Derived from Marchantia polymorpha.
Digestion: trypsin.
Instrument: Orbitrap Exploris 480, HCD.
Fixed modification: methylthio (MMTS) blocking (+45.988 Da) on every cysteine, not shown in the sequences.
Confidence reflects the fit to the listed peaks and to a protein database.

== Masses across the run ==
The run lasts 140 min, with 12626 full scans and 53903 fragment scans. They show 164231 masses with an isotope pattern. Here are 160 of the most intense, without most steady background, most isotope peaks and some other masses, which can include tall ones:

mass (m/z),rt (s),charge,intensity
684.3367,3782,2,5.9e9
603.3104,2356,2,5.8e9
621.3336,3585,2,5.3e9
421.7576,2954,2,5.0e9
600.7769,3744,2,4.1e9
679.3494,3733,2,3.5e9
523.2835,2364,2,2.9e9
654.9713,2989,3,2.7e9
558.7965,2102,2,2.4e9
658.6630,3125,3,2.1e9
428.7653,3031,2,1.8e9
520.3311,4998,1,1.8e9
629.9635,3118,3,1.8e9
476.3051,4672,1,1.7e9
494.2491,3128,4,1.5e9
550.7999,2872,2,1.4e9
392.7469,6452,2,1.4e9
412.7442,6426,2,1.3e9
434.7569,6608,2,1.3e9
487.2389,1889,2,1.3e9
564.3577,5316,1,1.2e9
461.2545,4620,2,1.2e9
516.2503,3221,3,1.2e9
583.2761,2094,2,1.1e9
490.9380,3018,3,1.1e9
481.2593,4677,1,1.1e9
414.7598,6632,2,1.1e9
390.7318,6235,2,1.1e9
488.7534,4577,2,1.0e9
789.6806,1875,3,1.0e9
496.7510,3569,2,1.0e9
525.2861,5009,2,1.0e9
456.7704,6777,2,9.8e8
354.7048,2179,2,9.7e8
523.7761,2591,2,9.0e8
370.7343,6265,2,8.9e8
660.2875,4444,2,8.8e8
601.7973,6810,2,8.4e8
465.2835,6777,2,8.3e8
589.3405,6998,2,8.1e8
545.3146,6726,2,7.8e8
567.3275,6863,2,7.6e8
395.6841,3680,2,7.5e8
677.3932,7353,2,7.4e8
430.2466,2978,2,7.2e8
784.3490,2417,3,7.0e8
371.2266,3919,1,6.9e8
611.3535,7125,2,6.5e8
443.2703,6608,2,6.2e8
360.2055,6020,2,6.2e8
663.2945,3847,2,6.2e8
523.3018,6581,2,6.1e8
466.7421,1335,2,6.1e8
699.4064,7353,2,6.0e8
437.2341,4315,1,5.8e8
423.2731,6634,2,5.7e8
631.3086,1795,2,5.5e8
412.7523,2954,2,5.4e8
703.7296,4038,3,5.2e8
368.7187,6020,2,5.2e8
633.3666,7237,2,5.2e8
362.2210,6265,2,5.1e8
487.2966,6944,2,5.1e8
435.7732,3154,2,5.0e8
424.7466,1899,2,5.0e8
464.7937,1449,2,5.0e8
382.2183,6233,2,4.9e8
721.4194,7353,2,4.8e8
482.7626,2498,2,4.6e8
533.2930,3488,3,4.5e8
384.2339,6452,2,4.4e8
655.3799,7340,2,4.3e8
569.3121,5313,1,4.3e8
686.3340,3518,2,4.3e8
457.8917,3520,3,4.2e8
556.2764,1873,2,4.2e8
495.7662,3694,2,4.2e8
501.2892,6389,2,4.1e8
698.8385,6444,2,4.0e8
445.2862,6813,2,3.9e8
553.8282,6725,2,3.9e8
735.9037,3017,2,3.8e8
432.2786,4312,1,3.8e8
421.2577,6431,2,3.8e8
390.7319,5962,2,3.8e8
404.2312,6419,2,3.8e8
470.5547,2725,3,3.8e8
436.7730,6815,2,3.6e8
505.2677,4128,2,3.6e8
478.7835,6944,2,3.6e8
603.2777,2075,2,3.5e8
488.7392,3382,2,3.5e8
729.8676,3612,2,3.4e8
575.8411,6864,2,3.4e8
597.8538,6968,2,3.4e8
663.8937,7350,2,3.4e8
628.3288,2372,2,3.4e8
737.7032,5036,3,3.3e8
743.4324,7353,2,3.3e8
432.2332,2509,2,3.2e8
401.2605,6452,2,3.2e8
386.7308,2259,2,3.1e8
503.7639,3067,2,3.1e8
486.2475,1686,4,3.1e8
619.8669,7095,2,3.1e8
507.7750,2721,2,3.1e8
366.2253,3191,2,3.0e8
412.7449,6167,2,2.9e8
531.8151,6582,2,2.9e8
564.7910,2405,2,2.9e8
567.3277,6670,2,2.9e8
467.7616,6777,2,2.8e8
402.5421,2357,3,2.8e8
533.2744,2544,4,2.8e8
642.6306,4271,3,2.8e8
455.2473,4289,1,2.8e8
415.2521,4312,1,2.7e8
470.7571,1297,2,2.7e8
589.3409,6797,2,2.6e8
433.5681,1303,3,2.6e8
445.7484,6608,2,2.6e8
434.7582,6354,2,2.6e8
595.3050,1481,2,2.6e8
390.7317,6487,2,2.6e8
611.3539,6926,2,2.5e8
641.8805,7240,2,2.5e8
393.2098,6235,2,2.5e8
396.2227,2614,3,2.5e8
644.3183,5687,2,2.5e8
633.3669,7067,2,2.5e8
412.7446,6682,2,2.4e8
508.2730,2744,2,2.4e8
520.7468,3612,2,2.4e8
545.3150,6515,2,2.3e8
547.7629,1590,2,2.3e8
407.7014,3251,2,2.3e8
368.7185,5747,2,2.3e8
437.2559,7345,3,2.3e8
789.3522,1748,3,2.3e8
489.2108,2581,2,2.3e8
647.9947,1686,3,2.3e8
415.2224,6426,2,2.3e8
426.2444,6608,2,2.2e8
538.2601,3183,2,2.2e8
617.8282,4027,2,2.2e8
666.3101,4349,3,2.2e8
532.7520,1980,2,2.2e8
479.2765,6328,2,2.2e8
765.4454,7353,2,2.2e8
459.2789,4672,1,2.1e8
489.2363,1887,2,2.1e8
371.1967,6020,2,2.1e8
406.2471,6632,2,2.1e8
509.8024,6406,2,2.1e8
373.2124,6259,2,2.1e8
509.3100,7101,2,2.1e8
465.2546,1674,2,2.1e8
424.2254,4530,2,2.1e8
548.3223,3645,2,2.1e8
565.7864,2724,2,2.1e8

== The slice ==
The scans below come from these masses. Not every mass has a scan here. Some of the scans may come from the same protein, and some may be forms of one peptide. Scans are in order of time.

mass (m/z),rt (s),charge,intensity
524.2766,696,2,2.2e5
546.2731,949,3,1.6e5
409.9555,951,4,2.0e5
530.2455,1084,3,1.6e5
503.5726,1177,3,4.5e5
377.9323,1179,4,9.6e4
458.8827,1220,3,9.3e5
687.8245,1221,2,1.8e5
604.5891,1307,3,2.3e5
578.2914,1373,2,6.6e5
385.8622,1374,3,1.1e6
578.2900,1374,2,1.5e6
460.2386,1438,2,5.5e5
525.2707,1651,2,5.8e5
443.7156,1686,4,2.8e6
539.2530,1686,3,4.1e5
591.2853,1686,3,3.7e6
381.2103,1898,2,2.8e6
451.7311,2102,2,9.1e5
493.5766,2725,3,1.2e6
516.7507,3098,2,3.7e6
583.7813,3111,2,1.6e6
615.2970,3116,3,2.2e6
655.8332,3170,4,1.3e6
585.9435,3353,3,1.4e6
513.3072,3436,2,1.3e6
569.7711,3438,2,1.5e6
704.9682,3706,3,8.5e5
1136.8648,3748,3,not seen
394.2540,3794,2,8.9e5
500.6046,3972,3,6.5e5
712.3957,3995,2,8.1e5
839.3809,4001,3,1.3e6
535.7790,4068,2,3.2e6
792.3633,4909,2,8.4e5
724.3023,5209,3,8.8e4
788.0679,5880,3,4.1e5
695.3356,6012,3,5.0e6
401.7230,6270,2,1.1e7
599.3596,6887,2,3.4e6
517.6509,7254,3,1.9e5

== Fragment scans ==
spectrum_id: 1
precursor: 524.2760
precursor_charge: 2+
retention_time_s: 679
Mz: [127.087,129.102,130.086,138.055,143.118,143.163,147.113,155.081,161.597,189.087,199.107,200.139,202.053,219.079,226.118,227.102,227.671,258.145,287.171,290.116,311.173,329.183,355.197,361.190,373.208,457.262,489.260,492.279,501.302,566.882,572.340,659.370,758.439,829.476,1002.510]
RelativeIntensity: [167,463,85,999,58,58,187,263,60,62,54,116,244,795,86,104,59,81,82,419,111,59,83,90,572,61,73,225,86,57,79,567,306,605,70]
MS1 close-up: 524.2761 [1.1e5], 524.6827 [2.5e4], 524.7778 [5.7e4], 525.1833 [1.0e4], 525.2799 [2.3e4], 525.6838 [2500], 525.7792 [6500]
Putative peptide: AM(ox)AVSAKPEK [high]
Peak assignments:
ion	m/z
b2	219.08
y8	829.48
y3	373.21
y6	659.37
y1-H2O	129.10
b3	290.12
y7	758.44
b2-CH4SO	155.08
parent-CH4SO++	492.28
y1	147.11
internal AK	200.14
internal PE	227.10
y4	501.30
b3-CH4SO	226.12
y1-NH3	130.09
y3-H2O	355.20
internal SAK	287.17
y2-H2O	258.15
y5	572.34
internal AVSA	329.18
internal PE-CO	199.11

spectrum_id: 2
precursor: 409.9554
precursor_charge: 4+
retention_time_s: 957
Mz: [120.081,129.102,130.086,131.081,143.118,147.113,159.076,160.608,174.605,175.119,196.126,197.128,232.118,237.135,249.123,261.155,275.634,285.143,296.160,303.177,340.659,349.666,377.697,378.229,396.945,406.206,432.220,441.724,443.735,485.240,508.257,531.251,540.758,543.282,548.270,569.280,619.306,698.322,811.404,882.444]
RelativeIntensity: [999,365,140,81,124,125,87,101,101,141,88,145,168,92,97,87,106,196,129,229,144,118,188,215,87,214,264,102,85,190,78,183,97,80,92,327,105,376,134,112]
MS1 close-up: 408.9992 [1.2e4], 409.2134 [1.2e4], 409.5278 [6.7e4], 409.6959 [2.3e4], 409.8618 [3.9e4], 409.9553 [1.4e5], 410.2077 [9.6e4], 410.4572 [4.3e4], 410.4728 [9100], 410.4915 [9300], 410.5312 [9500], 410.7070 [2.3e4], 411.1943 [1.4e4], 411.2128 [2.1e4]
Putative peptide: KVHDSTSAIEHEQR [high]
Peak assignments:
ion	m/z
y5	698.32
y4	569.28
y3	432.22
y2	303.18
y6++	406.21
y4++	285.14
y8++	485.24
b4-NH3++	232.12
y5-H2O++	340.66
y1	175.12
y6	811.40
y5++	349.67
y7	882.44
b5-NH3++	275.63
y7++	441.72
b3-NH3++	174.61
internal VH	237.14
internal SA	159.08
internal SA-CO	131.08

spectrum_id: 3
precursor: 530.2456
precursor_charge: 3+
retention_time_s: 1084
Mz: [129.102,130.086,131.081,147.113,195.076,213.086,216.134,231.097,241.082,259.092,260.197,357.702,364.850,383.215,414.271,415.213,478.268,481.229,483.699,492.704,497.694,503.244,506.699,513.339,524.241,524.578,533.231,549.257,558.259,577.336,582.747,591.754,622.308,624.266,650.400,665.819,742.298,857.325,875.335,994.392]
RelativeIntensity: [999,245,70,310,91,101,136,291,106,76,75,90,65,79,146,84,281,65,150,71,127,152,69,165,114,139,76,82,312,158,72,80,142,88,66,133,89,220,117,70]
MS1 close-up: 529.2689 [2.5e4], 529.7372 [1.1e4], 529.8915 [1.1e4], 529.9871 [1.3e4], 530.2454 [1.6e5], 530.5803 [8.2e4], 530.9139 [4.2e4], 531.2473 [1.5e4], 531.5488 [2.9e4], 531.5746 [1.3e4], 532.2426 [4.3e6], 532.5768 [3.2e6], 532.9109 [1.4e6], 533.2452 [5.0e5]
Putative peptide: EESKGNDDHVAM(ox)IK [high]
Peak assignments:
ion	m/z
y1-H2O	129.10
y10++	558.26
y1	147.11
a2	231.10
y4	478.27
y1-NH3	130.09
b8-H2O	857.33
y5-CH4SO	513.34
y5	577.34
y4-CH4SO	414.27
y11++	622.31
parent-H2O+++ M+1	524.58
internal SK	216.13
y12++	665.82
b9-H2O++	497.69
b8	875.34
parent-H2O+++	524.24
b2-H2O	241.08
y6++	357.70
b7-H2O	742.30
y7++	415.21
y10-H2O++	549.26
b11++	591.75
y7-CH4SO++	383.22
b2	259.09
y2	260.20
b11-H2O++	582.75
b9-H2O	994.39
b9++	506.70
y6-CH4SO	650.40

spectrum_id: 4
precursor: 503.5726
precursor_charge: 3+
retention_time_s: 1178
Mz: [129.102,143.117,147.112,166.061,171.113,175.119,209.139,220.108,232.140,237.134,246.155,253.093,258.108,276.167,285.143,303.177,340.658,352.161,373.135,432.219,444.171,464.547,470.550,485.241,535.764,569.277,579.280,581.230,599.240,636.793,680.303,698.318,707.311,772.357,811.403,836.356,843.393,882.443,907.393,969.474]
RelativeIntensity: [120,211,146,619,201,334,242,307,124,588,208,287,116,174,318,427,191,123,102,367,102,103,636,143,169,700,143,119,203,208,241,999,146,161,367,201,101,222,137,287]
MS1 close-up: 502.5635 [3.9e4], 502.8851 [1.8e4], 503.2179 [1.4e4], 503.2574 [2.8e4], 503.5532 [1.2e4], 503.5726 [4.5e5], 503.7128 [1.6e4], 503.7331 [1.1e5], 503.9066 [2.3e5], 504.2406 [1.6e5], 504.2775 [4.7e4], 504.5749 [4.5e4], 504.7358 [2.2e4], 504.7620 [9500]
Compared with scan 2, the neutral mass is about 128.10 Da lighter. Shared peaks include scan 2's y1, y2, y3, y4, y4++, y7 and y8++.
Putative peptide: VHDSTSAIEHEQR [high]
Peak assignments:
ion	m/z
y4	569.28
y12+++	470.55
b2	237.13
y2	303.18
y3	432.22
y1	175.12
y4++	285.14
y8	969.47
internal HD	253.09
a2	209.14
b7-H2O	680.30
y7	882.44
y11++	636.79
y9++	535.76
y10++	579.28
y8++	485.24
b3	352.16
internal EQ	258.11

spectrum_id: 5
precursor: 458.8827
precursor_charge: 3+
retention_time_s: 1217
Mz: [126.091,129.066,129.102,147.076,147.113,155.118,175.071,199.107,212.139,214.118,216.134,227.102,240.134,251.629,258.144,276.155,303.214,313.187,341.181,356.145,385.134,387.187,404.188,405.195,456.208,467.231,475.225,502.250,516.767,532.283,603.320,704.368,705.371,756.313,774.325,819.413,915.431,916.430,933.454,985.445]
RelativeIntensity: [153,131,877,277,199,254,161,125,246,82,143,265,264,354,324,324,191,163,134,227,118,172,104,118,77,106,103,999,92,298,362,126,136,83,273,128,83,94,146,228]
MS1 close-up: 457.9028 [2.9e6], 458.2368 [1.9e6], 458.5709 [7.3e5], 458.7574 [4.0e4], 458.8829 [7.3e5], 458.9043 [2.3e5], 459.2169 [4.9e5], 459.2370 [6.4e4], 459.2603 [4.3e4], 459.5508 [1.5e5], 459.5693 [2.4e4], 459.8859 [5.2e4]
Putative peptide: SSSKPDDGVPEEK [high]
Peak assignments:
ion	m/z
y4	502.25
y1-H2O	129.10
y4++	251.63
y2-H2O	258.14
y2	276.16
a2	147.08
b8	774.33
internal PE	227.10
y9	985.45
internal PEE	356.15
y1	147.11
y7++	387.19
internal SKP	313.19
b2	175.07
internal SK	216.13
internal KPD	341.18
internal PE-CO	199.11
internal PDDG	385.13
y3	405.20
b8-H2O	756.31
internal KPDD	456.21

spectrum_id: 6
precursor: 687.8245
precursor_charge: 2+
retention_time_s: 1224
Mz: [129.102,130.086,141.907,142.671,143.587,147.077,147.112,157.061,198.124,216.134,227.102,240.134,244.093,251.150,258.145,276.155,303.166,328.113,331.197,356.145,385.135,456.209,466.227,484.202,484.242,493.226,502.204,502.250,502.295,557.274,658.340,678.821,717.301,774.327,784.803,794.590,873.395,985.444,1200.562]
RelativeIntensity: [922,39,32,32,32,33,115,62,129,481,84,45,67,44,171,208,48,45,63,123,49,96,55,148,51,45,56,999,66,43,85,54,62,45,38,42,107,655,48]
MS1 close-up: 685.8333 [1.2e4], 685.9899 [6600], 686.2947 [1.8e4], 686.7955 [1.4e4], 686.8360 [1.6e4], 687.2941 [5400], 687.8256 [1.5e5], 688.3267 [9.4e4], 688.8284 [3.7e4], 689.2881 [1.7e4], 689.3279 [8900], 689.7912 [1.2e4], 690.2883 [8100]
The same neutral mass as scan 5, in a different charge state and at about the same time. Shared peaks include scan 5's b8, y1, y2, y4 and y9.
Putative peptide: SSSKPDDGVPEEK [high]
Peak assignments:
ion	m/z
y4	502.25
y1-H2O	129.10
y9	985.44
internal SK	216.13
y2	276.16
y2-H2O	258.15
internal PDDGV	484.20
internal SK-H2O	198.12
internal PEE	356.15
y1	147.11
b9	873.40
internal KPDD	456.21
y6	658.34
internal PE	227.10
b3-H2O	244.09
b2-H2O	157.06
b7	717.30
parent-H2O++	678.82
y4-H2O	484.24
internal PDDG	385.14
internal SSK	303.17
y11	1200.56
y9++	493.23
b8	774.33
internal PDD	328.11
y10++	557.27
y1-NH3	130.09
a2	147.08

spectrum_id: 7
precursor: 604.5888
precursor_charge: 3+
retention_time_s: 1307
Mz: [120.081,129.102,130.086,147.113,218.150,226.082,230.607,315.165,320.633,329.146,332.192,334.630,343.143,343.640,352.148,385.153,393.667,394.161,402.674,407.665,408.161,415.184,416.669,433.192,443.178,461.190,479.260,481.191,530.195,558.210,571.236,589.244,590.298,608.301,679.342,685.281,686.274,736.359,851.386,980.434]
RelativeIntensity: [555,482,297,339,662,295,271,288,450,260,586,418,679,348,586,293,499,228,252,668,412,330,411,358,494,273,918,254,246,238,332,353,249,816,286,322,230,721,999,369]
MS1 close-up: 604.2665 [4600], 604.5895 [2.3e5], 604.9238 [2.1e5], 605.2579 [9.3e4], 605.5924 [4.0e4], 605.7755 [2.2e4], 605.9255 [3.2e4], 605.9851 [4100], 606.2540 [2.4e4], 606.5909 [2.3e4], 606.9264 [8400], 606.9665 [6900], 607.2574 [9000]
Putative peptide: EGHHQNEEDGAEFNAK [high]
Peak assignments:
ion	m/z
y8	851.39
y4	479.26
y5	608.30
y7	736.36
b6-H2O++	343.14
b7-H2O++	407.67
y2	218.15
y3	332.19
b6++	352.15
immonium F	120.08
b4-H2O	443.18
y1-H2O	129.10
b7-NH3++	408.16
b7++	416.67
y9	980.43
a4	433.19
b5	589.24
y1	147.11
b5-H2O	571.24
b6-H2O	685.28
y1-NH3	130.09
y3-NH3	315.17
y6	679.34
b4	461.19
b8++	481.19
y5-H2O	590.30
b9-NH3++	530.20
b10-H2O++	558.21

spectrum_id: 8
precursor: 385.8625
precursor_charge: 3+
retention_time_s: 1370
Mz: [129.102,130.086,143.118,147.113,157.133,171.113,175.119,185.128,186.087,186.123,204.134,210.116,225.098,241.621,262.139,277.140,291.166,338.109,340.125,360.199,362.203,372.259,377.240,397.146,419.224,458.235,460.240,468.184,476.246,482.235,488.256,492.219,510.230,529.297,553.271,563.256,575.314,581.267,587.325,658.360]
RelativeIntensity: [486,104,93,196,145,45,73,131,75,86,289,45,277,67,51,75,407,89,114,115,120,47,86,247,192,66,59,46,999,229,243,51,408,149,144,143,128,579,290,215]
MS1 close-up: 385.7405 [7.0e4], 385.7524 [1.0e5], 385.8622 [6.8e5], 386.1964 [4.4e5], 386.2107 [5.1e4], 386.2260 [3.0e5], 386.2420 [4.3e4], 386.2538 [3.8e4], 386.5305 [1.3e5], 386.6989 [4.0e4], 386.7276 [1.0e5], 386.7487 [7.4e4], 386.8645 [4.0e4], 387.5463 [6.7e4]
Putative peptide: SHDGLAVGGASGK [high]
Peak assignments:
ion	m/z
y6	476.25
b6	581.27
y1-H2O	129.10
b5	510.23
y3	291.17
y2	204.13
b2	225.10
b4	397.15
a5	482.24
y1	147.11
y5	419.22
a6	553.27
b6-H2O	563.26
y7	575.31
y4	362.20
b3	340.13
y1-NH3	130.09
internal GL-CO	143.12
y2-H2O	186.12
internal GGA	186.09
y6-H2O	458.24
b5-H2O	492.22
internal GL	171.11
y5++	210.12
Probably co-isolated: LAVQANR (2+, m/z 386.23): y1 175.12, b2 185.13, y3 360.20, y4 488.26, y5 587.33, y6 658.36

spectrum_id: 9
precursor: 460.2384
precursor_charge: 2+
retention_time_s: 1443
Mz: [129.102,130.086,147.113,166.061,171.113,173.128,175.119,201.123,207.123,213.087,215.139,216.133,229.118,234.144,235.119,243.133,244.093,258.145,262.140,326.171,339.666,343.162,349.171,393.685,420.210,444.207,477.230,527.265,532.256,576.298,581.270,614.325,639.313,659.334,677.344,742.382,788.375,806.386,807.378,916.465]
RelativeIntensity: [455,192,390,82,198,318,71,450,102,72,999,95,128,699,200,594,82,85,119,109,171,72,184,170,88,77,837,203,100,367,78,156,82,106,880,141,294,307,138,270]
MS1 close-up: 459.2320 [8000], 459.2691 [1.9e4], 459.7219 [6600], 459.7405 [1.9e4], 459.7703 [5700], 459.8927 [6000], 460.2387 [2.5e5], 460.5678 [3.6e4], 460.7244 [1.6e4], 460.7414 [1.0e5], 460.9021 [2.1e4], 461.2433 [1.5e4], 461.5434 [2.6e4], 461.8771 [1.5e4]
Putative peptide: IETVGADSK [high]
Peak assignments:
ion	m/z
a2	215.14
y7	677.34
y5	477.23
y2	234.14
b2	243.13
y1-H2O	129.10
internal TV	201.12
y1	147.11
y6	576.30
internal TV-CO	173.13
y8	806.39
y8-H2O	788.38
y1-NH3	130.09
y3	349.17
b3-H2O	326.17
y7-H2O	659.33
y2-H2O	216.13
y4	420.21
internal TVG	258.15
internal GAD	244.09
internal VGAD	343.16

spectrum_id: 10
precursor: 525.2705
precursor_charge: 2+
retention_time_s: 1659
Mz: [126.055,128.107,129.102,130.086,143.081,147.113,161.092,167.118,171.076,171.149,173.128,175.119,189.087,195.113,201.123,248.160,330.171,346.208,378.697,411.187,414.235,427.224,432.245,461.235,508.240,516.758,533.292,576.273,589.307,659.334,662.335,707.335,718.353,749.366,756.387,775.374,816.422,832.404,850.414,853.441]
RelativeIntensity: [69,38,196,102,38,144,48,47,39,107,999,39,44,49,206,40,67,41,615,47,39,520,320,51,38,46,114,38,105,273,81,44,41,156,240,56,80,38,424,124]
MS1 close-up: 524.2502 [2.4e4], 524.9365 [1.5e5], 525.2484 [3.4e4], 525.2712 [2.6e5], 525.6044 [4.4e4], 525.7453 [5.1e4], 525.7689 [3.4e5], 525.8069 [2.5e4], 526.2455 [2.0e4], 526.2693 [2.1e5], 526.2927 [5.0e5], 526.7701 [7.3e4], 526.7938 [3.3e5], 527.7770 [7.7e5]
Putative peptide: RFLGDEGQK [fairly high]
Peak assignments:
ion	m/z
y1-H2O	129.10
y1	147.11
b5	589.31
y1-NH3	130.09
b7	775.37
y4	461.24
parent-NH3++	516.76
b6	718.35

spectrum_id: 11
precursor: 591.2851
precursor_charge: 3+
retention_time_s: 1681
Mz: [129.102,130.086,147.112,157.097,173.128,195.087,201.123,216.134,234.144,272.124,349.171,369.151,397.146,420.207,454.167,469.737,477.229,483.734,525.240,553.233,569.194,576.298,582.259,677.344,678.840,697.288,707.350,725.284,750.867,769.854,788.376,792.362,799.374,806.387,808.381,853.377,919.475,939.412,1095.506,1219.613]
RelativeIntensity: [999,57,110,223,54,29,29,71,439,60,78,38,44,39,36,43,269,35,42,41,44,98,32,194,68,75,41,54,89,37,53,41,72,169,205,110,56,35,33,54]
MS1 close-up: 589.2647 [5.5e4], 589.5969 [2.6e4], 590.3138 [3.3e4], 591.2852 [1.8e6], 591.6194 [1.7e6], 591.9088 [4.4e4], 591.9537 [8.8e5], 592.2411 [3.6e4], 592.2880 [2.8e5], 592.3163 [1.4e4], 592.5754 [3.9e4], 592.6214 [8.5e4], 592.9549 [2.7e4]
Compared with scan 9, the neutral mass is about 852.37 Da heavier. The peaks in common include scan 9's y1, y2, y3, y4, y5, y6, y7 and y8. Shifted by that mass: scan 9's b2 to 1095.51 (b11 here).
Putative peptide: GVDSGHGDKIETVGADSK [high]
Peak assignments:
ion	m/z
a2	129.10
y2	234.14
y5	477.23
b2	157.10
y16++	808.38
y7	677.34
y8	806.39
y1	147.11
b9	853.38
y6	576.30
y15++	750.87
y3	349.17
a8	697.29
y16-H2O++	799.37
y2-H2O	216.13
y13++	678.84
b3	272.12
y1-NH3	130.09
y9	919.48
b8	725.28
y12	1219.61
internal TV-CO	173.13
y8-H2O	788.38
internal DSGH	397.15
a6	525.24
y14++	707.35
b6	553.23
y4	420.21
b16++	769.85
b10++	483.73
b11	1095.51
internal GH	195.09
internal TV	201.12

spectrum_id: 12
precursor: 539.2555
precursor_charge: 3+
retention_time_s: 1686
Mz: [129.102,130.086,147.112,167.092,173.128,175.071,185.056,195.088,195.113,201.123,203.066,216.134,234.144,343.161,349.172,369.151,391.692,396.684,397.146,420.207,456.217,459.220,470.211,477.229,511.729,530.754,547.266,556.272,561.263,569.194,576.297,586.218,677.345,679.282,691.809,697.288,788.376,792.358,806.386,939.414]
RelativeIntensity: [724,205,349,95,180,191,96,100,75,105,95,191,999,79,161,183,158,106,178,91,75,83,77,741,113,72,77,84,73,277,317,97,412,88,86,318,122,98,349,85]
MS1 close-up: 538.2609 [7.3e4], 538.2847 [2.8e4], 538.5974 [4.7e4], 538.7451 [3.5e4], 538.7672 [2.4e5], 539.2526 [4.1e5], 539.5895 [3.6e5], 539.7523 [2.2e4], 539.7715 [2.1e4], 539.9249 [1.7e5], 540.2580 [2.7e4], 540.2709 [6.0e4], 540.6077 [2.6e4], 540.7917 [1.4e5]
Compared with scan 11, the neutral mass is about 156.09 Da lighter. The two peak together, so the shorter may have broken off the longer in the ion source. The peaks in common include that scan's y1, y2, y3, y4, y5, y6, y7 and y8. Moved by the same mass, divided by the ion's charge: that scan's b6 to 397.15 (b4 here), b8 to 569.19 (b6 here), b9 to 697.29 (b7 here), b11 to 939.41 (b9 here), b16++ to 691.81 (b14++ here).
Putative peptide: DSGHGDKIETVGADSK [high]
Peak assignments:
ion	m/z
y2	234.14
y5	477.23
y1-H2O	129.10
y7	677.35
y1	147.11
y8	806.39
b7	697.29
y6	576.30
b6	569.19
y1-NH3	130.09
a2	175.07
y2-H2O	216.13
a4	369.15
internal TV-CO	173.13
b4	397.15
y3	349.17
y8-H2O	788.38
b10-H2O++	511.73
b8-H2O++	396.68
internal TV	201.12
internal GH	195.09
b8-H2O	792.36
b2-H2O	185.06
b2	203.07
internal GH-CO	167.09
y4	420.21
b7-H2O	679.28
b14++	691.81
b9	939.41
y5-H2O	459.22
internal VGAD	343.16
b9++	470.21
b11-H2O++	561.26

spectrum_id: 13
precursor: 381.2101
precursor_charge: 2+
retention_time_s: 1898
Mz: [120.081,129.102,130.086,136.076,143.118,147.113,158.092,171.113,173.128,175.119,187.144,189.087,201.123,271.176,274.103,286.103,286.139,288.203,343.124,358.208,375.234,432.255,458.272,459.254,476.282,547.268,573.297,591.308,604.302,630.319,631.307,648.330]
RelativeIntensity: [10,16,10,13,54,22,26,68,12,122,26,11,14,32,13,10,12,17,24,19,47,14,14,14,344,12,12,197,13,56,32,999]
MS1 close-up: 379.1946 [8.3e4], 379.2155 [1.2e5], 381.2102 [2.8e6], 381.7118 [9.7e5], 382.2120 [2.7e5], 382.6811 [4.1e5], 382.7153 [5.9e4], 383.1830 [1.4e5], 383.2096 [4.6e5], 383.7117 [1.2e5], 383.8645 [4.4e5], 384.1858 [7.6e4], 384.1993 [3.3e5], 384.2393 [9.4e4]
Putative peptide: IGDTSLR [high]
Peak assignments:
ion	m/z
y6	648.33
y4	476.28
y5	591.31
y1	175.12
b2	171.11
y6-H2O	630.32
a2	143.12
y3	375.23
y6-NH3	631.31
y2-NH3	271.18
y1-NH3	158.09
y3-NH3	358.21
y2	288.20
internal SL	201.12
y4-NH3	459.25
y4-H2O	458.27
internal GDT	274.10
internal SL-CO	173.13
b3	286.14
y5-H2O	573.30
internal TS	189.09

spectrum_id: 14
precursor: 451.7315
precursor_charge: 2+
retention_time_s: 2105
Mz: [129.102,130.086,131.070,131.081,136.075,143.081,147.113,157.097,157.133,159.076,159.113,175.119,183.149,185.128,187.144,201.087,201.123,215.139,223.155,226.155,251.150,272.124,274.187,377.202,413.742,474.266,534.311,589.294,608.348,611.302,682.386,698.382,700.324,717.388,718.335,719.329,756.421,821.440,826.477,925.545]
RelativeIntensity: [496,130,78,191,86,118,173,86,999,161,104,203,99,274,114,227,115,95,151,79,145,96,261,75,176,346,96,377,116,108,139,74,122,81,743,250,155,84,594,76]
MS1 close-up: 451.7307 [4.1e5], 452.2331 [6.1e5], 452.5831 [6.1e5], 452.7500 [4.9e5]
Putative peptide: ALEDAEVR [high]
Peak assignments:
ion	m/z
a2	157.13
y6	718.34
y5	589.29
y4	474.27
b2	185.13
y2	274.19
internal AE	201.09
y1	175.12
y6-H2O	700.32

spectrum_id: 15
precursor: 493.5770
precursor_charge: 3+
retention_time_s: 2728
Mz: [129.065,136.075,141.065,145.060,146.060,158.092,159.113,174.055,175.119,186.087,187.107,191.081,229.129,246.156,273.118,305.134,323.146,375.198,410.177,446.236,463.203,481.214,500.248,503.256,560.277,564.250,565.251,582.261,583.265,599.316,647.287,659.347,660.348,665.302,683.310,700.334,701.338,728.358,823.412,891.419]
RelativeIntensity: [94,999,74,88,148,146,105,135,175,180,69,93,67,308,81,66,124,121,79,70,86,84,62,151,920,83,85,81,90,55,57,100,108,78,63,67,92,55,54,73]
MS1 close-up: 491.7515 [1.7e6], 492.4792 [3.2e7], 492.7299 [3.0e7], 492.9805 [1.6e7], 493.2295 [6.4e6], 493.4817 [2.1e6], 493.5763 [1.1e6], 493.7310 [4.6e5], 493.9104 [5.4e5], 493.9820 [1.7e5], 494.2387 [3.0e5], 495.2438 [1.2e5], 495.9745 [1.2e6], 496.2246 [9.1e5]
Putative peptide: LSVASEYEVSHEK picked at isotope +1 [medium]
Peak assignments:
ion	m/z
immonium Y	136.08
y7	891.42
y4	500.25
y5	599.32
y6	728.36

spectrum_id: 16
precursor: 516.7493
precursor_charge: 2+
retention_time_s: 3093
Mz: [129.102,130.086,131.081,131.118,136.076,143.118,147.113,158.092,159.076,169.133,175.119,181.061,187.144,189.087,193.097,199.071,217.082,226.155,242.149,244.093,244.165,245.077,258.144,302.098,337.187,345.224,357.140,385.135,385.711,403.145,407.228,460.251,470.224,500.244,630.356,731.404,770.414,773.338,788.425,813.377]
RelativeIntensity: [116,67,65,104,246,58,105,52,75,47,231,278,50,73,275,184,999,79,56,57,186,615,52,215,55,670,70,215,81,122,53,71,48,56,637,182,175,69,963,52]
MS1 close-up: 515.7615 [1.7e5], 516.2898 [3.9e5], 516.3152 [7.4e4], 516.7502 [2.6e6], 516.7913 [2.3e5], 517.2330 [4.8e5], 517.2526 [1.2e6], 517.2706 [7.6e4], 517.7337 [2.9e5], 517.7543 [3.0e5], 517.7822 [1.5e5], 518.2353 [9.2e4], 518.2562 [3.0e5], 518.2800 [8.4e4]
Putative peptide: DEGTIGDGLR [high]
Peak assignments:
ion	m/z
a2	217.08
y8	788.43
y3	345.22
y6	630.36
b2	245.08
y1	175.12
b3	302.10
b4-H2O	385.14
y7	731.40
y8-H2O	770.41
b4	403.15
y8-H2O++	385.71
internal GT	159.08
y4	460.25
internal GT-CO	131.08
y5-NH3	500.24
y1-NH3	158.09

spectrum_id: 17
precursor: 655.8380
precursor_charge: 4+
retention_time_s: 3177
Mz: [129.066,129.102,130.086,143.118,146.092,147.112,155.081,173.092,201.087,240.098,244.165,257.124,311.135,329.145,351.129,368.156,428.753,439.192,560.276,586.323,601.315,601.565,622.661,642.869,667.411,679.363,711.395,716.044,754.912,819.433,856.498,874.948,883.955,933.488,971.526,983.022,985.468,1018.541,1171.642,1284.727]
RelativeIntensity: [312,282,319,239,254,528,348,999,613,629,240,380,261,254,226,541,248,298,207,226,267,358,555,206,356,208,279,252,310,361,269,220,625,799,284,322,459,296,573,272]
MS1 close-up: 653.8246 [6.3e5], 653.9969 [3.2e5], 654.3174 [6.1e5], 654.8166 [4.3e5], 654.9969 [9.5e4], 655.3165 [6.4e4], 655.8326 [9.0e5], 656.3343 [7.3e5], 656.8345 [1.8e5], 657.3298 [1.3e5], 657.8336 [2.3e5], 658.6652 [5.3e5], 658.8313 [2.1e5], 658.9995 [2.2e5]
Putative peptide: AEQQQAVVEESHLTVDTNRPAAVK [high]
Peak assignments:
ion	m/z
a2	173.09
y17++	933.49
y16++	883.96
b2	201.09
y11	1171.64
y17+++	622.66
y1	147.11
internal QQ	257.12
y15++	819.43
y18++	983.02
y1-NH3	130.09
y14++	754.91
b4-H2O	439.19
y19++	1018.54
y9	971.53
y1-H2O	129.10
y13++	711.40
y12	1284.73
y8	856.50
b3-H2O	311.14
b3	329.15
y8++	428.75
y11++	586.32
y16-H2O++	874.95
y19+++	679.36
y12++	642.87

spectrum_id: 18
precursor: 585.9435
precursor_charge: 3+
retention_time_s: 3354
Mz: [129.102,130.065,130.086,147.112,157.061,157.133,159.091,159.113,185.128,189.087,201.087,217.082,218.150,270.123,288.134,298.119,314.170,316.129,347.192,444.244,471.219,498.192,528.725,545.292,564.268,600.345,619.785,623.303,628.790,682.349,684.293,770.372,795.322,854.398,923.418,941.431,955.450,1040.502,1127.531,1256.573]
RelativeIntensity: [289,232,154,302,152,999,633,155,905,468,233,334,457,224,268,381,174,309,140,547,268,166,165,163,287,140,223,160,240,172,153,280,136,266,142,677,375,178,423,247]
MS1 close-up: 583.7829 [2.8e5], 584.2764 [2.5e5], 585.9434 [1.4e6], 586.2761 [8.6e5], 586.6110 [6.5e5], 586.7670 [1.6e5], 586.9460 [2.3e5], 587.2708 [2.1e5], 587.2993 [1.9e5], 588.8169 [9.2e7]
Putative peptide: LAEWESVSGDHTPEAK [high]
Peak assignments:
ion	m/z
a2	157.13
b2	185.13
y9	941.43
immonium W	159.09
y4	444.24
internal ES-CO	189.09
y2	218.15
y11	1127.53
internal EW-H2O	298.12
internal ES	217.08
internal EW	316.13
y1	147.11
y1-H2O	129.10
y11++	564.27
y9++	471.22
internal EW-CO	288.13
y8	854.40
y12	1256.57
y12++	628.79
internal AE	201.09
y12-H2O++	619.79
y10	1040.50
b3	314.17
y6	682.35
y5	545.29
y1-NH3	130.09
y9-H2O	923.42
y3	347.19

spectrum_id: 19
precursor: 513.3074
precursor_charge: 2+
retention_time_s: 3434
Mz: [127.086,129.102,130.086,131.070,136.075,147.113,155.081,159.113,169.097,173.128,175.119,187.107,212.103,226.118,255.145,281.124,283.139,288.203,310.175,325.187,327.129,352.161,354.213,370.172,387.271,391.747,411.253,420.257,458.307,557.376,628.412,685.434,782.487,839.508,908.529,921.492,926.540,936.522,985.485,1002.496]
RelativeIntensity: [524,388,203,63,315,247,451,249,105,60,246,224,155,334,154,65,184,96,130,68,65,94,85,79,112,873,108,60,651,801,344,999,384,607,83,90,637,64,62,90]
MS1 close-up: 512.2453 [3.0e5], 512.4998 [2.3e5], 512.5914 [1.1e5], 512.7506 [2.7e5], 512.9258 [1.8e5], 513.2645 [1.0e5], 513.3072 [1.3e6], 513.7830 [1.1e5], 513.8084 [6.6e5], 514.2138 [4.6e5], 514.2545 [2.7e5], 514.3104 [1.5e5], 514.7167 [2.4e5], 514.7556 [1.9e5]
Putative peptide: VSGPGAVAVLR [high]
Peak assignments:
ion	m/z
y7	685.43
y8++	391.75
y5	557.38
y4	458.31
y10	926.54
y9	839.51
internal GP-CO	127.09
internal GP	155.08
y8	782.49
y6	628.41
b3-H2O	226.12
a2	159.11
y1	175.12
b2	187.11
internal GPGA	283.14
internal GPG	212.10
y3	387.27
b2-H2O	169.10
y2	288.20
y10-H2O	908.53
internal PGAV	325.19
y9++	420.26

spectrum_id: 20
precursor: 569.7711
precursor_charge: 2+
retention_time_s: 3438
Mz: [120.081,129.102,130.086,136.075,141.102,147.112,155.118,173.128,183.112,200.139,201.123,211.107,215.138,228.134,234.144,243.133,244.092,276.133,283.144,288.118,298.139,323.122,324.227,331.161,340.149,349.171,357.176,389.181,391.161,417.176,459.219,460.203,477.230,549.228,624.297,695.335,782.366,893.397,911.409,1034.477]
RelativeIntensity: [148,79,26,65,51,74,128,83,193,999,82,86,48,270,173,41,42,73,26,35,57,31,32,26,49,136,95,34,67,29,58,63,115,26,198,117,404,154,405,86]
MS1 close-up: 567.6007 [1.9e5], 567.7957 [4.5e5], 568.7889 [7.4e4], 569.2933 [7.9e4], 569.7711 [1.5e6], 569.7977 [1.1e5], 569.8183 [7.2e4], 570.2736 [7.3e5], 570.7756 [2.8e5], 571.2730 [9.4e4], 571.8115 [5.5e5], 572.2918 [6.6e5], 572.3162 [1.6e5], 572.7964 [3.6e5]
Putative peptide: NLESAFQDSK [high]
Peak assignments:
ion	m/z
a2	200.14
y8	911.41
y7	782.37
b2	228.13
y5	624.30
y2	234.14
y8-H2O	893.40
immonium F	120.08
y3	349.17
y6	695.34
y4	477.23
b3	357.18
b2-NH3	211.11
y1-H2O	129.10
y1	147.11
internal FQ	276.13
internal FQD	391.16
y4-NH3	460.20
y4-H2O	459.22
b3-NH3	340.15
internal LE-CO	215.14
internal QD	244.09
internal LE	243.13
internal ESA	288.12
y3-H2O	331.16
y1-NH3	130.09

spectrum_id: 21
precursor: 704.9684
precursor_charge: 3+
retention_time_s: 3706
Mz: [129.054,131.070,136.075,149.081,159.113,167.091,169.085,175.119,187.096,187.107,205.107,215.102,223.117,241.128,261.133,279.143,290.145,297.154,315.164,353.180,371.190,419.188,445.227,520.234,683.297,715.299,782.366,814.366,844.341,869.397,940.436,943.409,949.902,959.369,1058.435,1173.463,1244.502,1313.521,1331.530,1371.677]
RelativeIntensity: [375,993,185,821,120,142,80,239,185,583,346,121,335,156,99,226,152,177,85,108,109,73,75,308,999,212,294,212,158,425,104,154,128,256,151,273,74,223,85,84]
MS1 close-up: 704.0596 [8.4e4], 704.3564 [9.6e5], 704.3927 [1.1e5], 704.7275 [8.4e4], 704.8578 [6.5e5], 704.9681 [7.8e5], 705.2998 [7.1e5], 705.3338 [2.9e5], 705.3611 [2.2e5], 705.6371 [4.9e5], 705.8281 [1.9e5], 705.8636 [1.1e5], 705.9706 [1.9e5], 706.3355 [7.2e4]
Putative peptide: DVGDRGDVEDDASVYTEDR [high]
Peak assignments:
ion	m/z
y5	683.30
a2	187.11
y7	869.40
y4	520.23
y6	782.37
b11	1173.46
y1	175.12
b13-H2O	1313.52
b7	715.30
b8	814.37
immonium Y	136.08
b9	943.41
y2	290.15
b10	1058.44
y17++	949.90
b2	215.10
y8	940.44
b13	1331.53
b12	1244.50
y3	419.19

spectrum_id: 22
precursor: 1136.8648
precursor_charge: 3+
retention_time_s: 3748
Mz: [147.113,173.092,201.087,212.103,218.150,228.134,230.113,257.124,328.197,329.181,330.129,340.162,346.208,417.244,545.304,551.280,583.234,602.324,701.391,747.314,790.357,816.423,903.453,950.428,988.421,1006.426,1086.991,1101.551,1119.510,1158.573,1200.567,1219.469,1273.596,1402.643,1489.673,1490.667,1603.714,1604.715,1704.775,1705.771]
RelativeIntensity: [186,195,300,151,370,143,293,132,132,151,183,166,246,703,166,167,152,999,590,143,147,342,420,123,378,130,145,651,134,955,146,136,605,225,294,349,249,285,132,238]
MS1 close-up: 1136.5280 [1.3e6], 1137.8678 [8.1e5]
Putative peptide: AEETSTQSATIVQGATQTNSEDGPTSDVGQAQAK picked at isotope +1 [high]
Peak assignments:
ion	m/z
y6	602.32
y12	1158.57
y4	417.24
y11	1101.55
y13	1273.60
y7	701.39
y9	903.45
b10-H2O	988.42
y2	218.15
y15 M+1	1490.67
y8	816.42
b2	201.09
y15	1489.67
internal TQ	230.11
y16 M+1	1604.72
y16	1603.71
y3	346.21
y17 M+1	1705.77
y14	1402.64
a2	173.09
y1	147.11
b3	330.13
y11++	551.28
y5	545.30
internal TQ-H2O	212.10
y3-NH3	329.18
b12-H2O	1200.57
y22-NH3++	1086.99
internal VQ	228.13
b7	747.31
b11	1119.51
internal QGA	257.12
y3-H2O	328.20
y17	1704.78
b10	1006.43

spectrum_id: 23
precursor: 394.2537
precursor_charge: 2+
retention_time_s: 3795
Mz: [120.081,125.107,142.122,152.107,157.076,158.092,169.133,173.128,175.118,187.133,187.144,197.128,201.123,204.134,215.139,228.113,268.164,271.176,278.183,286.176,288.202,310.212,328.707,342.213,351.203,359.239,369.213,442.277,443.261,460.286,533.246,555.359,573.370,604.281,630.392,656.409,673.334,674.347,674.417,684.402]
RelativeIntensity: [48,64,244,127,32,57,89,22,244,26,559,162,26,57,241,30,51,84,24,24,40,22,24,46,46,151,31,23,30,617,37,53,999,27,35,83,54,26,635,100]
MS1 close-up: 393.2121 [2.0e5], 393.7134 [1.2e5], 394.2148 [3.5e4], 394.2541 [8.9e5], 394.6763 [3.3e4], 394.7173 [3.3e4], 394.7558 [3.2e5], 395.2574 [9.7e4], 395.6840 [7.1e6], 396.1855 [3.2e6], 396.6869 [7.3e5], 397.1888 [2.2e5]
Putative peptide: LTLTALR [fairly high]
Peak assignments:
ion	m/z
y5	573.37
y6	674.42
y4	460.29
a2	187.14
y1	175.12
b2	215.14
b2-H2O	197.13
y3	359.24
y2-NH3	271.18
y6-H2O	656.41
y1-NH3	158.09
y5-H2O	555.36
internal LTA-H2O	268.16
y3-NH3	342.21
y2	288.20
y4-NH3	443.26
y5-H2O++	278.18
internal LTA	286.18
y6-H2O++	328.71
y4-H2O	442.28
b3-H2O	310.21

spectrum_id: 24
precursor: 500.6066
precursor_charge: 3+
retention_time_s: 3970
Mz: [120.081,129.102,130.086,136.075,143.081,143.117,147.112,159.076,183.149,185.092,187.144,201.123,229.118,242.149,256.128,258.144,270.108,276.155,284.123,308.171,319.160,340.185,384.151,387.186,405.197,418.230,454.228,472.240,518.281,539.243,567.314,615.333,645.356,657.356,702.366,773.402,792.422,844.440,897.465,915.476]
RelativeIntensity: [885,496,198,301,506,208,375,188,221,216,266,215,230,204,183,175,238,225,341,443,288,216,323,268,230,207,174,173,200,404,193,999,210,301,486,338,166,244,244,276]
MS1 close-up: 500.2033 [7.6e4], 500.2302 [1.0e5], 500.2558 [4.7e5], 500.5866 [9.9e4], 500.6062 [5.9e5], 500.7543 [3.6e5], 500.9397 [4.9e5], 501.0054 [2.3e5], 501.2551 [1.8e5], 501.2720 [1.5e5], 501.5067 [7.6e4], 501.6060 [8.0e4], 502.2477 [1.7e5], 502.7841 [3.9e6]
Putative peptide: AAVETIAAASPIEEK [fairly high]
Peak assignments:
ion	m/z
y5	615.33
b2	143.08
y1-H2O	129.10
y6	702.37
y5++	308.17
y1	147.11
y7	773.40
y9	915.48
y3-H2O	387.19
y9-H2O	897.47
y8	844.44
internal VE	229.12
y3	405.20
y2	276.16
internal PIE	340.19
internal SP	185.09
internal VE-CO	201.12
b3	242.15
y4	518.28
y1-NH3	130.09
b6-H2O	567.31
internal AS	159.08
internal ASP	256.13
y2-H2O	258.14
b5-H2O	454.23
b5	472.24

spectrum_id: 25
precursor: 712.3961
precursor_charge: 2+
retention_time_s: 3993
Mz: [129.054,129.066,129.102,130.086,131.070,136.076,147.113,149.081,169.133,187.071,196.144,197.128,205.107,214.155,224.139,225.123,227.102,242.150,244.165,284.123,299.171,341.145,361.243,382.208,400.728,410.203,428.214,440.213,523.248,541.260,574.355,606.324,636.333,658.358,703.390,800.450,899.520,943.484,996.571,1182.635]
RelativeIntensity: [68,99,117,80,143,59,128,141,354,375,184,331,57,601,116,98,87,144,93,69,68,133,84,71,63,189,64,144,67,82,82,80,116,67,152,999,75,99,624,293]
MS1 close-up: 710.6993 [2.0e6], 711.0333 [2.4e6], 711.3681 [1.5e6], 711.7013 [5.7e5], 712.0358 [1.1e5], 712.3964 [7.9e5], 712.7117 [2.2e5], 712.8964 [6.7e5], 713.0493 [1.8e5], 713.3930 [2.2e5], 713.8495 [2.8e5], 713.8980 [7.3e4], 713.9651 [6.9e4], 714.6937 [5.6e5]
Putative peptide: QIGEPVPENVTLK [fairly high]
Peak assignments:
ion	m/z
y7	800.45
y9	996.57
a2	214.16
internal GE	187.07
internal PV-CO	169.13
internal PV	197.13
y11	1182.64
b4-H2O	410.20
b2	242.15
internal VPEN	440.21
internal PEN	341.15
y1	147.11
y1-H2O	129.10
internal PVPENV	636.33
b2-H2O	224.14
b2-NH3	225.12
internal EP	227.10
y3	361.24
y5	574.36
internal PENVT	541.26
b6-H2O	606.32
y1-NH3	130.09
y8	899.52
internal GEP	284.12
b3	299.17
b4	428.21
y7++	400.73

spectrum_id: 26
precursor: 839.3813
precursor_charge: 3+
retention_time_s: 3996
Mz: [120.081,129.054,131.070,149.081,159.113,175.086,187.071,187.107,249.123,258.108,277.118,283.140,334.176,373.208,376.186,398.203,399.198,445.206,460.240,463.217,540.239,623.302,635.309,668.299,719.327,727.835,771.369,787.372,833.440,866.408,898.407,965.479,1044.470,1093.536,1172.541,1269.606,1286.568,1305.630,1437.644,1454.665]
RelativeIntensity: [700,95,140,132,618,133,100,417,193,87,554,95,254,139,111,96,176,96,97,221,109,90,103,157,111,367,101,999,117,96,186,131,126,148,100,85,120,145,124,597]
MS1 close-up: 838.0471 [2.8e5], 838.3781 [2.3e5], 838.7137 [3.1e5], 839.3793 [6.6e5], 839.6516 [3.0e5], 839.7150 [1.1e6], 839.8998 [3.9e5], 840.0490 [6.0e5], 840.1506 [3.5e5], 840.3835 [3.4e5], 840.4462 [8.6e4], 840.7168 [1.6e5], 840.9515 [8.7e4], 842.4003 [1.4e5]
Putative peptide: SVFEVGEADGAPANQEQPGSFHDK [fairly high]
Peak assignments:
ion	m/z
y7	787.37
immonium F	120.08
a2	159.11
y13	1454.67
internal FE	277.12
b2	187.11
y13++	727.84
b3	334.18
b4	463.22
internal FE-CO	249.12
y8-NH3	898.41
y3	399.20
internal PANQEQ	668.30
y9	1044.47
y13-NH3	1437.64
y11	1286.57
internal VFE	376.19
y13-NH3++	719.33
internal PANQE	540.24
internal GE	187.07
y10	1172.54
b4-H2O	445.21
internal PAN	283.14
internal QE	258.11

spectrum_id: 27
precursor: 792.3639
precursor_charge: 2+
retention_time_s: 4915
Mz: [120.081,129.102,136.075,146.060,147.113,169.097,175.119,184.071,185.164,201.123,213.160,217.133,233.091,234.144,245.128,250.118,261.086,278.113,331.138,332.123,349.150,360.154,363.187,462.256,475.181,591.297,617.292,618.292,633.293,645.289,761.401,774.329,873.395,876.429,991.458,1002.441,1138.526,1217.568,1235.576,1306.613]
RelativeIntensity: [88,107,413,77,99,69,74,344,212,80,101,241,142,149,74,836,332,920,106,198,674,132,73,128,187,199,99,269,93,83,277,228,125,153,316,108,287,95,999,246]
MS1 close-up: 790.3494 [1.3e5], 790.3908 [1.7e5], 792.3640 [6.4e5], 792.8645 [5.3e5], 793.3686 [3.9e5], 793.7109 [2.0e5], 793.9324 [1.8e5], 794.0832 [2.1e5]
Putative peptide: NYAPFDDGLEVESK [high]
Peak assignments:
ion	m/z
y11	1235.58
b2	278.11
a2	250.12
b3	349.15
immonium Y	136.08
b2-NH3	261.09
y9	991.46
y10	1138.53
y7	761.40
y11++	618.29
y12	1306.61
internal PF-CO	217.13
y5	591.30
b3-NH3	332.12
internal PFDD	475.18
y8	876.43
y2	234.14
internal PFD	360.15
y4	462.26
y1-H2O	129.10
b3-H2O	331.14
y1	147.11
y11-H2O	1217.57
immonium F	120.08
internal PFDDGL	645.29
internal PF	245.13
y3	363.19
internal AP	169.10

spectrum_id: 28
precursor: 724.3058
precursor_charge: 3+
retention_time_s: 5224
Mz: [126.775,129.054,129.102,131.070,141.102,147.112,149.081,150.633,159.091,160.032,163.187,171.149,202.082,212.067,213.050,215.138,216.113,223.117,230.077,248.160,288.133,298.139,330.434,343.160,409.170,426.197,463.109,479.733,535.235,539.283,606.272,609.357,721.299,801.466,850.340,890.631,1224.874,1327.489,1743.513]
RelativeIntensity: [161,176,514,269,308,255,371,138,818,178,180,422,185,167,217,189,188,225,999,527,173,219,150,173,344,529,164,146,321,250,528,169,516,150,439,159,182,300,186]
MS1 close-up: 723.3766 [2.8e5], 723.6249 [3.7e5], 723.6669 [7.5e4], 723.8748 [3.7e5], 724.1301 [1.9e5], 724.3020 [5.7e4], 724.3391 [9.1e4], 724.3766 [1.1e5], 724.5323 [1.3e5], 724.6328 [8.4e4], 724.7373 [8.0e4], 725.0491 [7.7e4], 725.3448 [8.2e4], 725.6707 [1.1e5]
Putative peptide: DNLTLWTSDM(ox)QEDAGDDTK [high]
Peak assignments:
ion	m/z
b2	230.08
immonium W	159.09
b4-H2O	426.20
y6	606.27
y2	248.16
y7	721.30
y1-H2O	129.10
y8	850.34
y5	535.24
y12	1327.49
y1	147.11
b5-H2O	539.28
b2-NH3	213.05
internal LT	215.14
a2	202.08
internal WT	288.13
b3	343.16
b2-H2O	212.07

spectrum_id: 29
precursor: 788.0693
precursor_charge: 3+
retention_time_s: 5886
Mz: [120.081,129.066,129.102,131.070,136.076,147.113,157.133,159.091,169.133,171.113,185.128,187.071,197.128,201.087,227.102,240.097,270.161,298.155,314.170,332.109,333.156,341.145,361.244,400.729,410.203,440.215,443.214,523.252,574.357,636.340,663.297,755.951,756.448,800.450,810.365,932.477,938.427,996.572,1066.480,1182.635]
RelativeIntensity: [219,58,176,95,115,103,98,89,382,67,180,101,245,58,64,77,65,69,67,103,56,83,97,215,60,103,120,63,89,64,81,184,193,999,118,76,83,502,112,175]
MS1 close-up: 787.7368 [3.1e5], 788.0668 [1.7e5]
Putative peptide: LAEEYGFQQIGEPVPENVTLK picked at isotope +1 [high]
Peak assignments:
ion	m/z
y7	800.45
y9	996.57
internal PV-CO	169.13
internal PV	197.13
immonium F	120.08
y7++	400.73
b2	185.13
y1-H2O	129.10
y11	1182.64
b4	443.21
b7	810.37
immonium Y	136.08
b9	1066.48
y1	147.11
internal VPEN	440.22
internal GE	187.07
a2	157.13
y3	361.24
y5	574.36
b8	938.43
internal PEN	341.15
b6	663.30
internal IG	171.11
b3	314.17
internal EP	227.10
internal AE	201.09
internal GFQ	333.16

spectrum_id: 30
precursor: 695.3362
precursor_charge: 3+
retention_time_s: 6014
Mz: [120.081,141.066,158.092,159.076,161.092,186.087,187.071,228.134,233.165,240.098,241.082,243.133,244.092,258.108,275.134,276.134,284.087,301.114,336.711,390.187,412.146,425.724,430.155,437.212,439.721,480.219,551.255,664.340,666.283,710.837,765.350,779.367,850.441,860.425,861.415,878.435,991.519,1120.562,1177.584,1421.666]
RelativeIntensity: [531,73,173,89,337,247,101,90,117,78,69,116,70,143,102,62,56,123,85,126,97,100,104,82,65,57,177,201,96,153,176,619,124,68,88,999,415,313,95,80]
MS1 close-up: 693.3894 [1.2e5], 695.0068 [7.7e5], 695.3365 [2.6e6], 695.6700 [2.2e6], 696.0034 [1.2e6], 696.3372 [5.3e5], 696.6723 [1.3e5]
Putative peptide: no reliable match

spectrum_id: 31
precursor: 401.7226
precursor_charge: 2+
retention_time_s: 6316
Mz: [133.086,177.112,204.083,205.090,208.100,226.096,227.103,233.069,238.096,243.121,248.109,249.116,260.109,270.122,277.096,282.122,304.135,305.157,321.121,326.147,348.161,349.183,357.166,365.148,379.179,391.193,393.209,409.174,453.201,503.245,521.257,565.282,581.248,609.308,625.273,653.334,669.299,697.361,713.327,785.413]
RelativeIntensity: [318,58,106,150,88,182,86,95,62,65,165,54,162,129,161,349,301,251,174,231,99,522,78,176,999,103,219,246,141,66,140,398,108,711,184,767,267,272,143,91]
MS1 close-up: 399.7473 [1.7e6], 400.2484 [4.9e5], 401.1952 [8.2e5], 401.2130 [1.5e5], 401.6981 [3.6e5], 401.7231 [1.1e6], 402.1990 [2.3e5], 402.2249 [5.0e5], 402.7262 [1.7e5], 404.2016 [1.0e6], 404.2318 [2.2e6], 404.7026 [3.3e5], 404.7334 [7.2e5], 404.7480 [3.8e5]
Putative peptide: none found

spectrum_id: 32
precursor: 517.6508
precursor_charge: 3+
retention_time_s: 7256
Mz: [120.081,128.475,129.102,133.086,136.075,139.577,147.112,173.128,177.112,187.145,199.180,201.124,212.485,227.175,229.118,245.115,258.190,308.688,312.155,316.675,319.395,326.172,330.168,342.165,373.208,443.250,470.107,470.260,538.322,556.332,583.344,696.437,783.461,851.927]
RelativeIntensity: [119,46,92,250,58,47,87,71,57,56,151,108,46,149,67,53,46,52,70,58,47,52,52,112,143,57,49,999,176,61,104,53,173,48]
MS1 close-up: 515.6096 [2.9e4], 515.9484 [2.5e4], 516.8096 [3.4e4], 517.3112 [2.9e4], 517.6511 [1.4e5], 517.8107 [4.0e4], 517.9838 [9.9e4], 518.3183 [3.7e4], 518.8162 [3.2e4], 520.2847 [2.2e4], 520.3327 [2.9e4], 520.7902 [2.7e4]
Putative peptide: ILVETIVSLLPPEK [high]
Peak assignments:
ion	m/z
y4	470.26
b5-H2O	538.32
y7	783.46
a2	199.18
b2	227.18
y3	373.21
internal SL	201.12
y5	583.34
y1-H2O	129.10
y1	147.11
internal SL-CO	173.13
internal VET-H2O	312.16
internal VE	229.12
b5	556.33
internal LVET	443.25
internal VET	330.17

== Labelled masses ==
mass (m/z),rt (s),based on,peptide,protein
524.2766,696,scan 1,AM(ox)AVSAKPEK,NPH3 domain-containing protein (A0A176WCD9)
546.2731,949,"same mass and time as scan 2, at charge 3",KVHDSTSAIEHEQR,NPH3 domain-containing protein (A0A176WCD9)
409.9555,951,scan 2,KVHDSTSAIEHEQR,NPH3 domain-containing protein (A0A176WCD9)
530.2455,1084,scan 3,EESKGNDDHVAM(ox)IK,14-3-3 domain-containing protein (A0A176VJA6)
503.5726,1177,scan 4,VHDSTSAIEHEQR,NPH3 domain-containing protein (A0A176WCD9)
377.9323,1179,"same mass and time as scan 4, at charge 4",VHDSTSAIEHEQR,NPH3 domain-containing protein (A0A176WCD9)
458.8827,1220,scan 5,SSSKPDDGVPEEK,Uncharacterized protein (A0A176VES5)
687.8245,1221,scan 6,SSSKPDDGVPEEK,Uncharacterized protein (A0A176VES5)
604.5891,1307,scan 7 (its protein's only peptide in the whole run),EGHHQNEEDGAEFNAK,Uncharacterized protein (A0A176VCZ5) (rests on one peptide)
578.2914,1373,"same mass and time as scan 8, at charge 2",SHDGLAVGGASGK,"Phosphatidylinositol-3,4,5-trisphosphate 3-phosphatase (A0AAF6BQX2)"
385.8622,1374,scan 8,SHDGLAVGGASGK,"Phosphatidylinositol-3,4,5-trisphosphate 3-phosphatase (A0AAF6BQX2)"
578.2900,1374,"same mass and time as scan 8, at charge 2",SHDGLAVGGASGK,"Phosphatidylinositol-3,4,5-trisphosphate 3-phosphatase (A0AAF6BQX2)"
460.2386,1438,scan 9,IETVGADSK,"Phosphatidylinositol-3,4,5-trisphosphate 3-phosphatase (A0AAF6BQX2)"
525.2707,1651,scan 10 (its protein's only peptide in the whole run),RFLGDEGQK,Allene oxide synthase (A0A176VJS1) (rests on one peptide)
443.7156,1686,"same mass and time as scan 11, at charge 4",GVDSGHGDKIETVGADSK,"Phosphatidylinositol-3,4,5-trisphosphate 3-phosphatase (A0AAF6BQX2)"
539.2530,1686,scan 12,DSGHGDKIETVGADSK,"Phosphatidylinositol-3,4,5-trisphosphate 3-phosphatase (A0AAF6BQX2)"
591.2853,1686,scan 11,GVDSGHGDKIETVGADSK,"Phosphatidylinositol-3,4,5-trisphosphate 3-phosphatase (A0AAF6BQX2)"
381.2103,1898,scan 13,IGDTSLR,C2 DOCK-type domain-containing protein (A0A2R6XDN5)
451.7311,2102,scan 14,ALEDAEVR,Fatty acid desaturase domain-containing protein (A0A176WI48)
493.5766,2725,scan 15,LSVASEYEVSHEK picked at isotope +1 (uncertain),"C2 DOCK-type domain-containing protein (A0A2R6XDN5), if the peptide is right"
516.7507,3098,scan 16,DEGTIGDGLR,"Phosphatidylinositol-3,4,5-trisphosphate 3-phosphatase (A0AAF6BQX2)"
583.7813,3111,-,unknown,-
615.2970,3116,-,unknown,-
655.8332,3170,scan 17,AEQQQAVVEESHLTVDTNRPAAVK,Uncharacterized protein (A0A176VES5)
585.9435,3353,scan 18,LAEWESVSGDHTPEAK,Uncharacterized protein (A0A176VES5)
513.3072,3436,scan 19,VSGPGAVAVLR,Uncharacterized protein (A0A2R6WPD7)
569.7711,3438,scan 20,NLESAFQDSK,Uncharacterized protein (A0A2R6WPD7)
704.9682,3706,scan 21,DVGDRGDVEDDASVYTEDR,Uncharacterized protein (A0A2R6WPD7)
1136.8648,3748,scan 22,AEETSTQSATIVQGATQTNSEDGPTSDVGQAQAK picked at isotope +1,"Phosphatidylinositol-3,4,5-trisphosphate 3-phosphatase (A0AAF6BQX2)"
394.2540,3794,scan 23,LTLTALR,Uncharacterized protein (A0A2R6WPD7)
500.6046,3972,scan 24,AAVETIAAASPIEEK,Uncharacterized protein (A0A176VES5)
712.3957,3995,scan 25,QIGEPVPENVTLK,Fatty acid desaturase domain-containing protein (A0A176WI48)
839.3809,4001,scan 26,SVFEVGEADGAPANQEQPGSFHDK,"Phosphatidylinositol-3,4,5-trisphosphate 3-phosphatase (A0AAF6BQX2)"
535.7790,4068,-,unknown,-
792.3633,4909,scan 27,NYAPFDDGLEVESK,Fatty acid desaturase domain-containing protein (A0A176WI48)
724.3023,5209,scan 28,DNLTLWTSDM(ox)QEDAGDDTK,14-3-3 domain-containing protein (A0A176VJA6)
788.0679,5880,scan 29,LAEEYGFQQIGEPVPENVTLK picked at isotope +1,Fatty acid desaturase domain-containing protein (A0A176WI48)
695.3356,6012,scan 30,unknown,-
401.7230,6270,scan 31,unknown,-
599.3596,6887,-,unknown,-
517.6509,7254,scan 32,ILVETIVSLLPPEK,NPH3 domain-containing protein (A0A176WCD9)

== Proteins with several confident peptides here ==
- Scans 1, 2, 4 and 32: 4 peptides of NPH3 domain-containing protein (AXG93_1513s1120, A0A176WCD9). These scans cover residues 52-61 and 386-413 of its 743 residues.
- Scans 3 and 28: 2 peptides of 14-3-3 domain-containing protein (AXG93_1130s1190, A0A176VJA6). These scans cover residues 76-89 and 232-250 of its 260 residues.
- Scans 5, 6, 17, 18 and 24: 4 peptides of Uncharacterized protein (AXG93_4129s1180, A0A176VES5). These scans cover residues 116-131, 263-275, 340-354 and 533-556 of its 588 residues.
- Scans 8, 9, 11, 12, 16, 22 and 26: 7 peptides of Phosphatidylinositol-3,4,5-trisphosphate 3-phosphatase (Mp_6g11400, A0AAF6BQX2). These scans cover residues 493-536, 576-588, 594-617 and 626-643 of its 685 residues.
- Scans 14, 25, 27 and 29: 4 peptides of Fatty acid desaturase domain-containing protein (AXG93_2278s1000, A0A176WI48). These scans cover residues 91-98, 101-121 and 435-448 of its 461 residues.
- Scans 19, 20, 21 and 23: 4 peptides of Uncharacterized protein (MARPO_0069s0050, A0A2R6WPD7). These scans cover residues 461-479, 674-694 and 1338-1344 of its 1453 residues.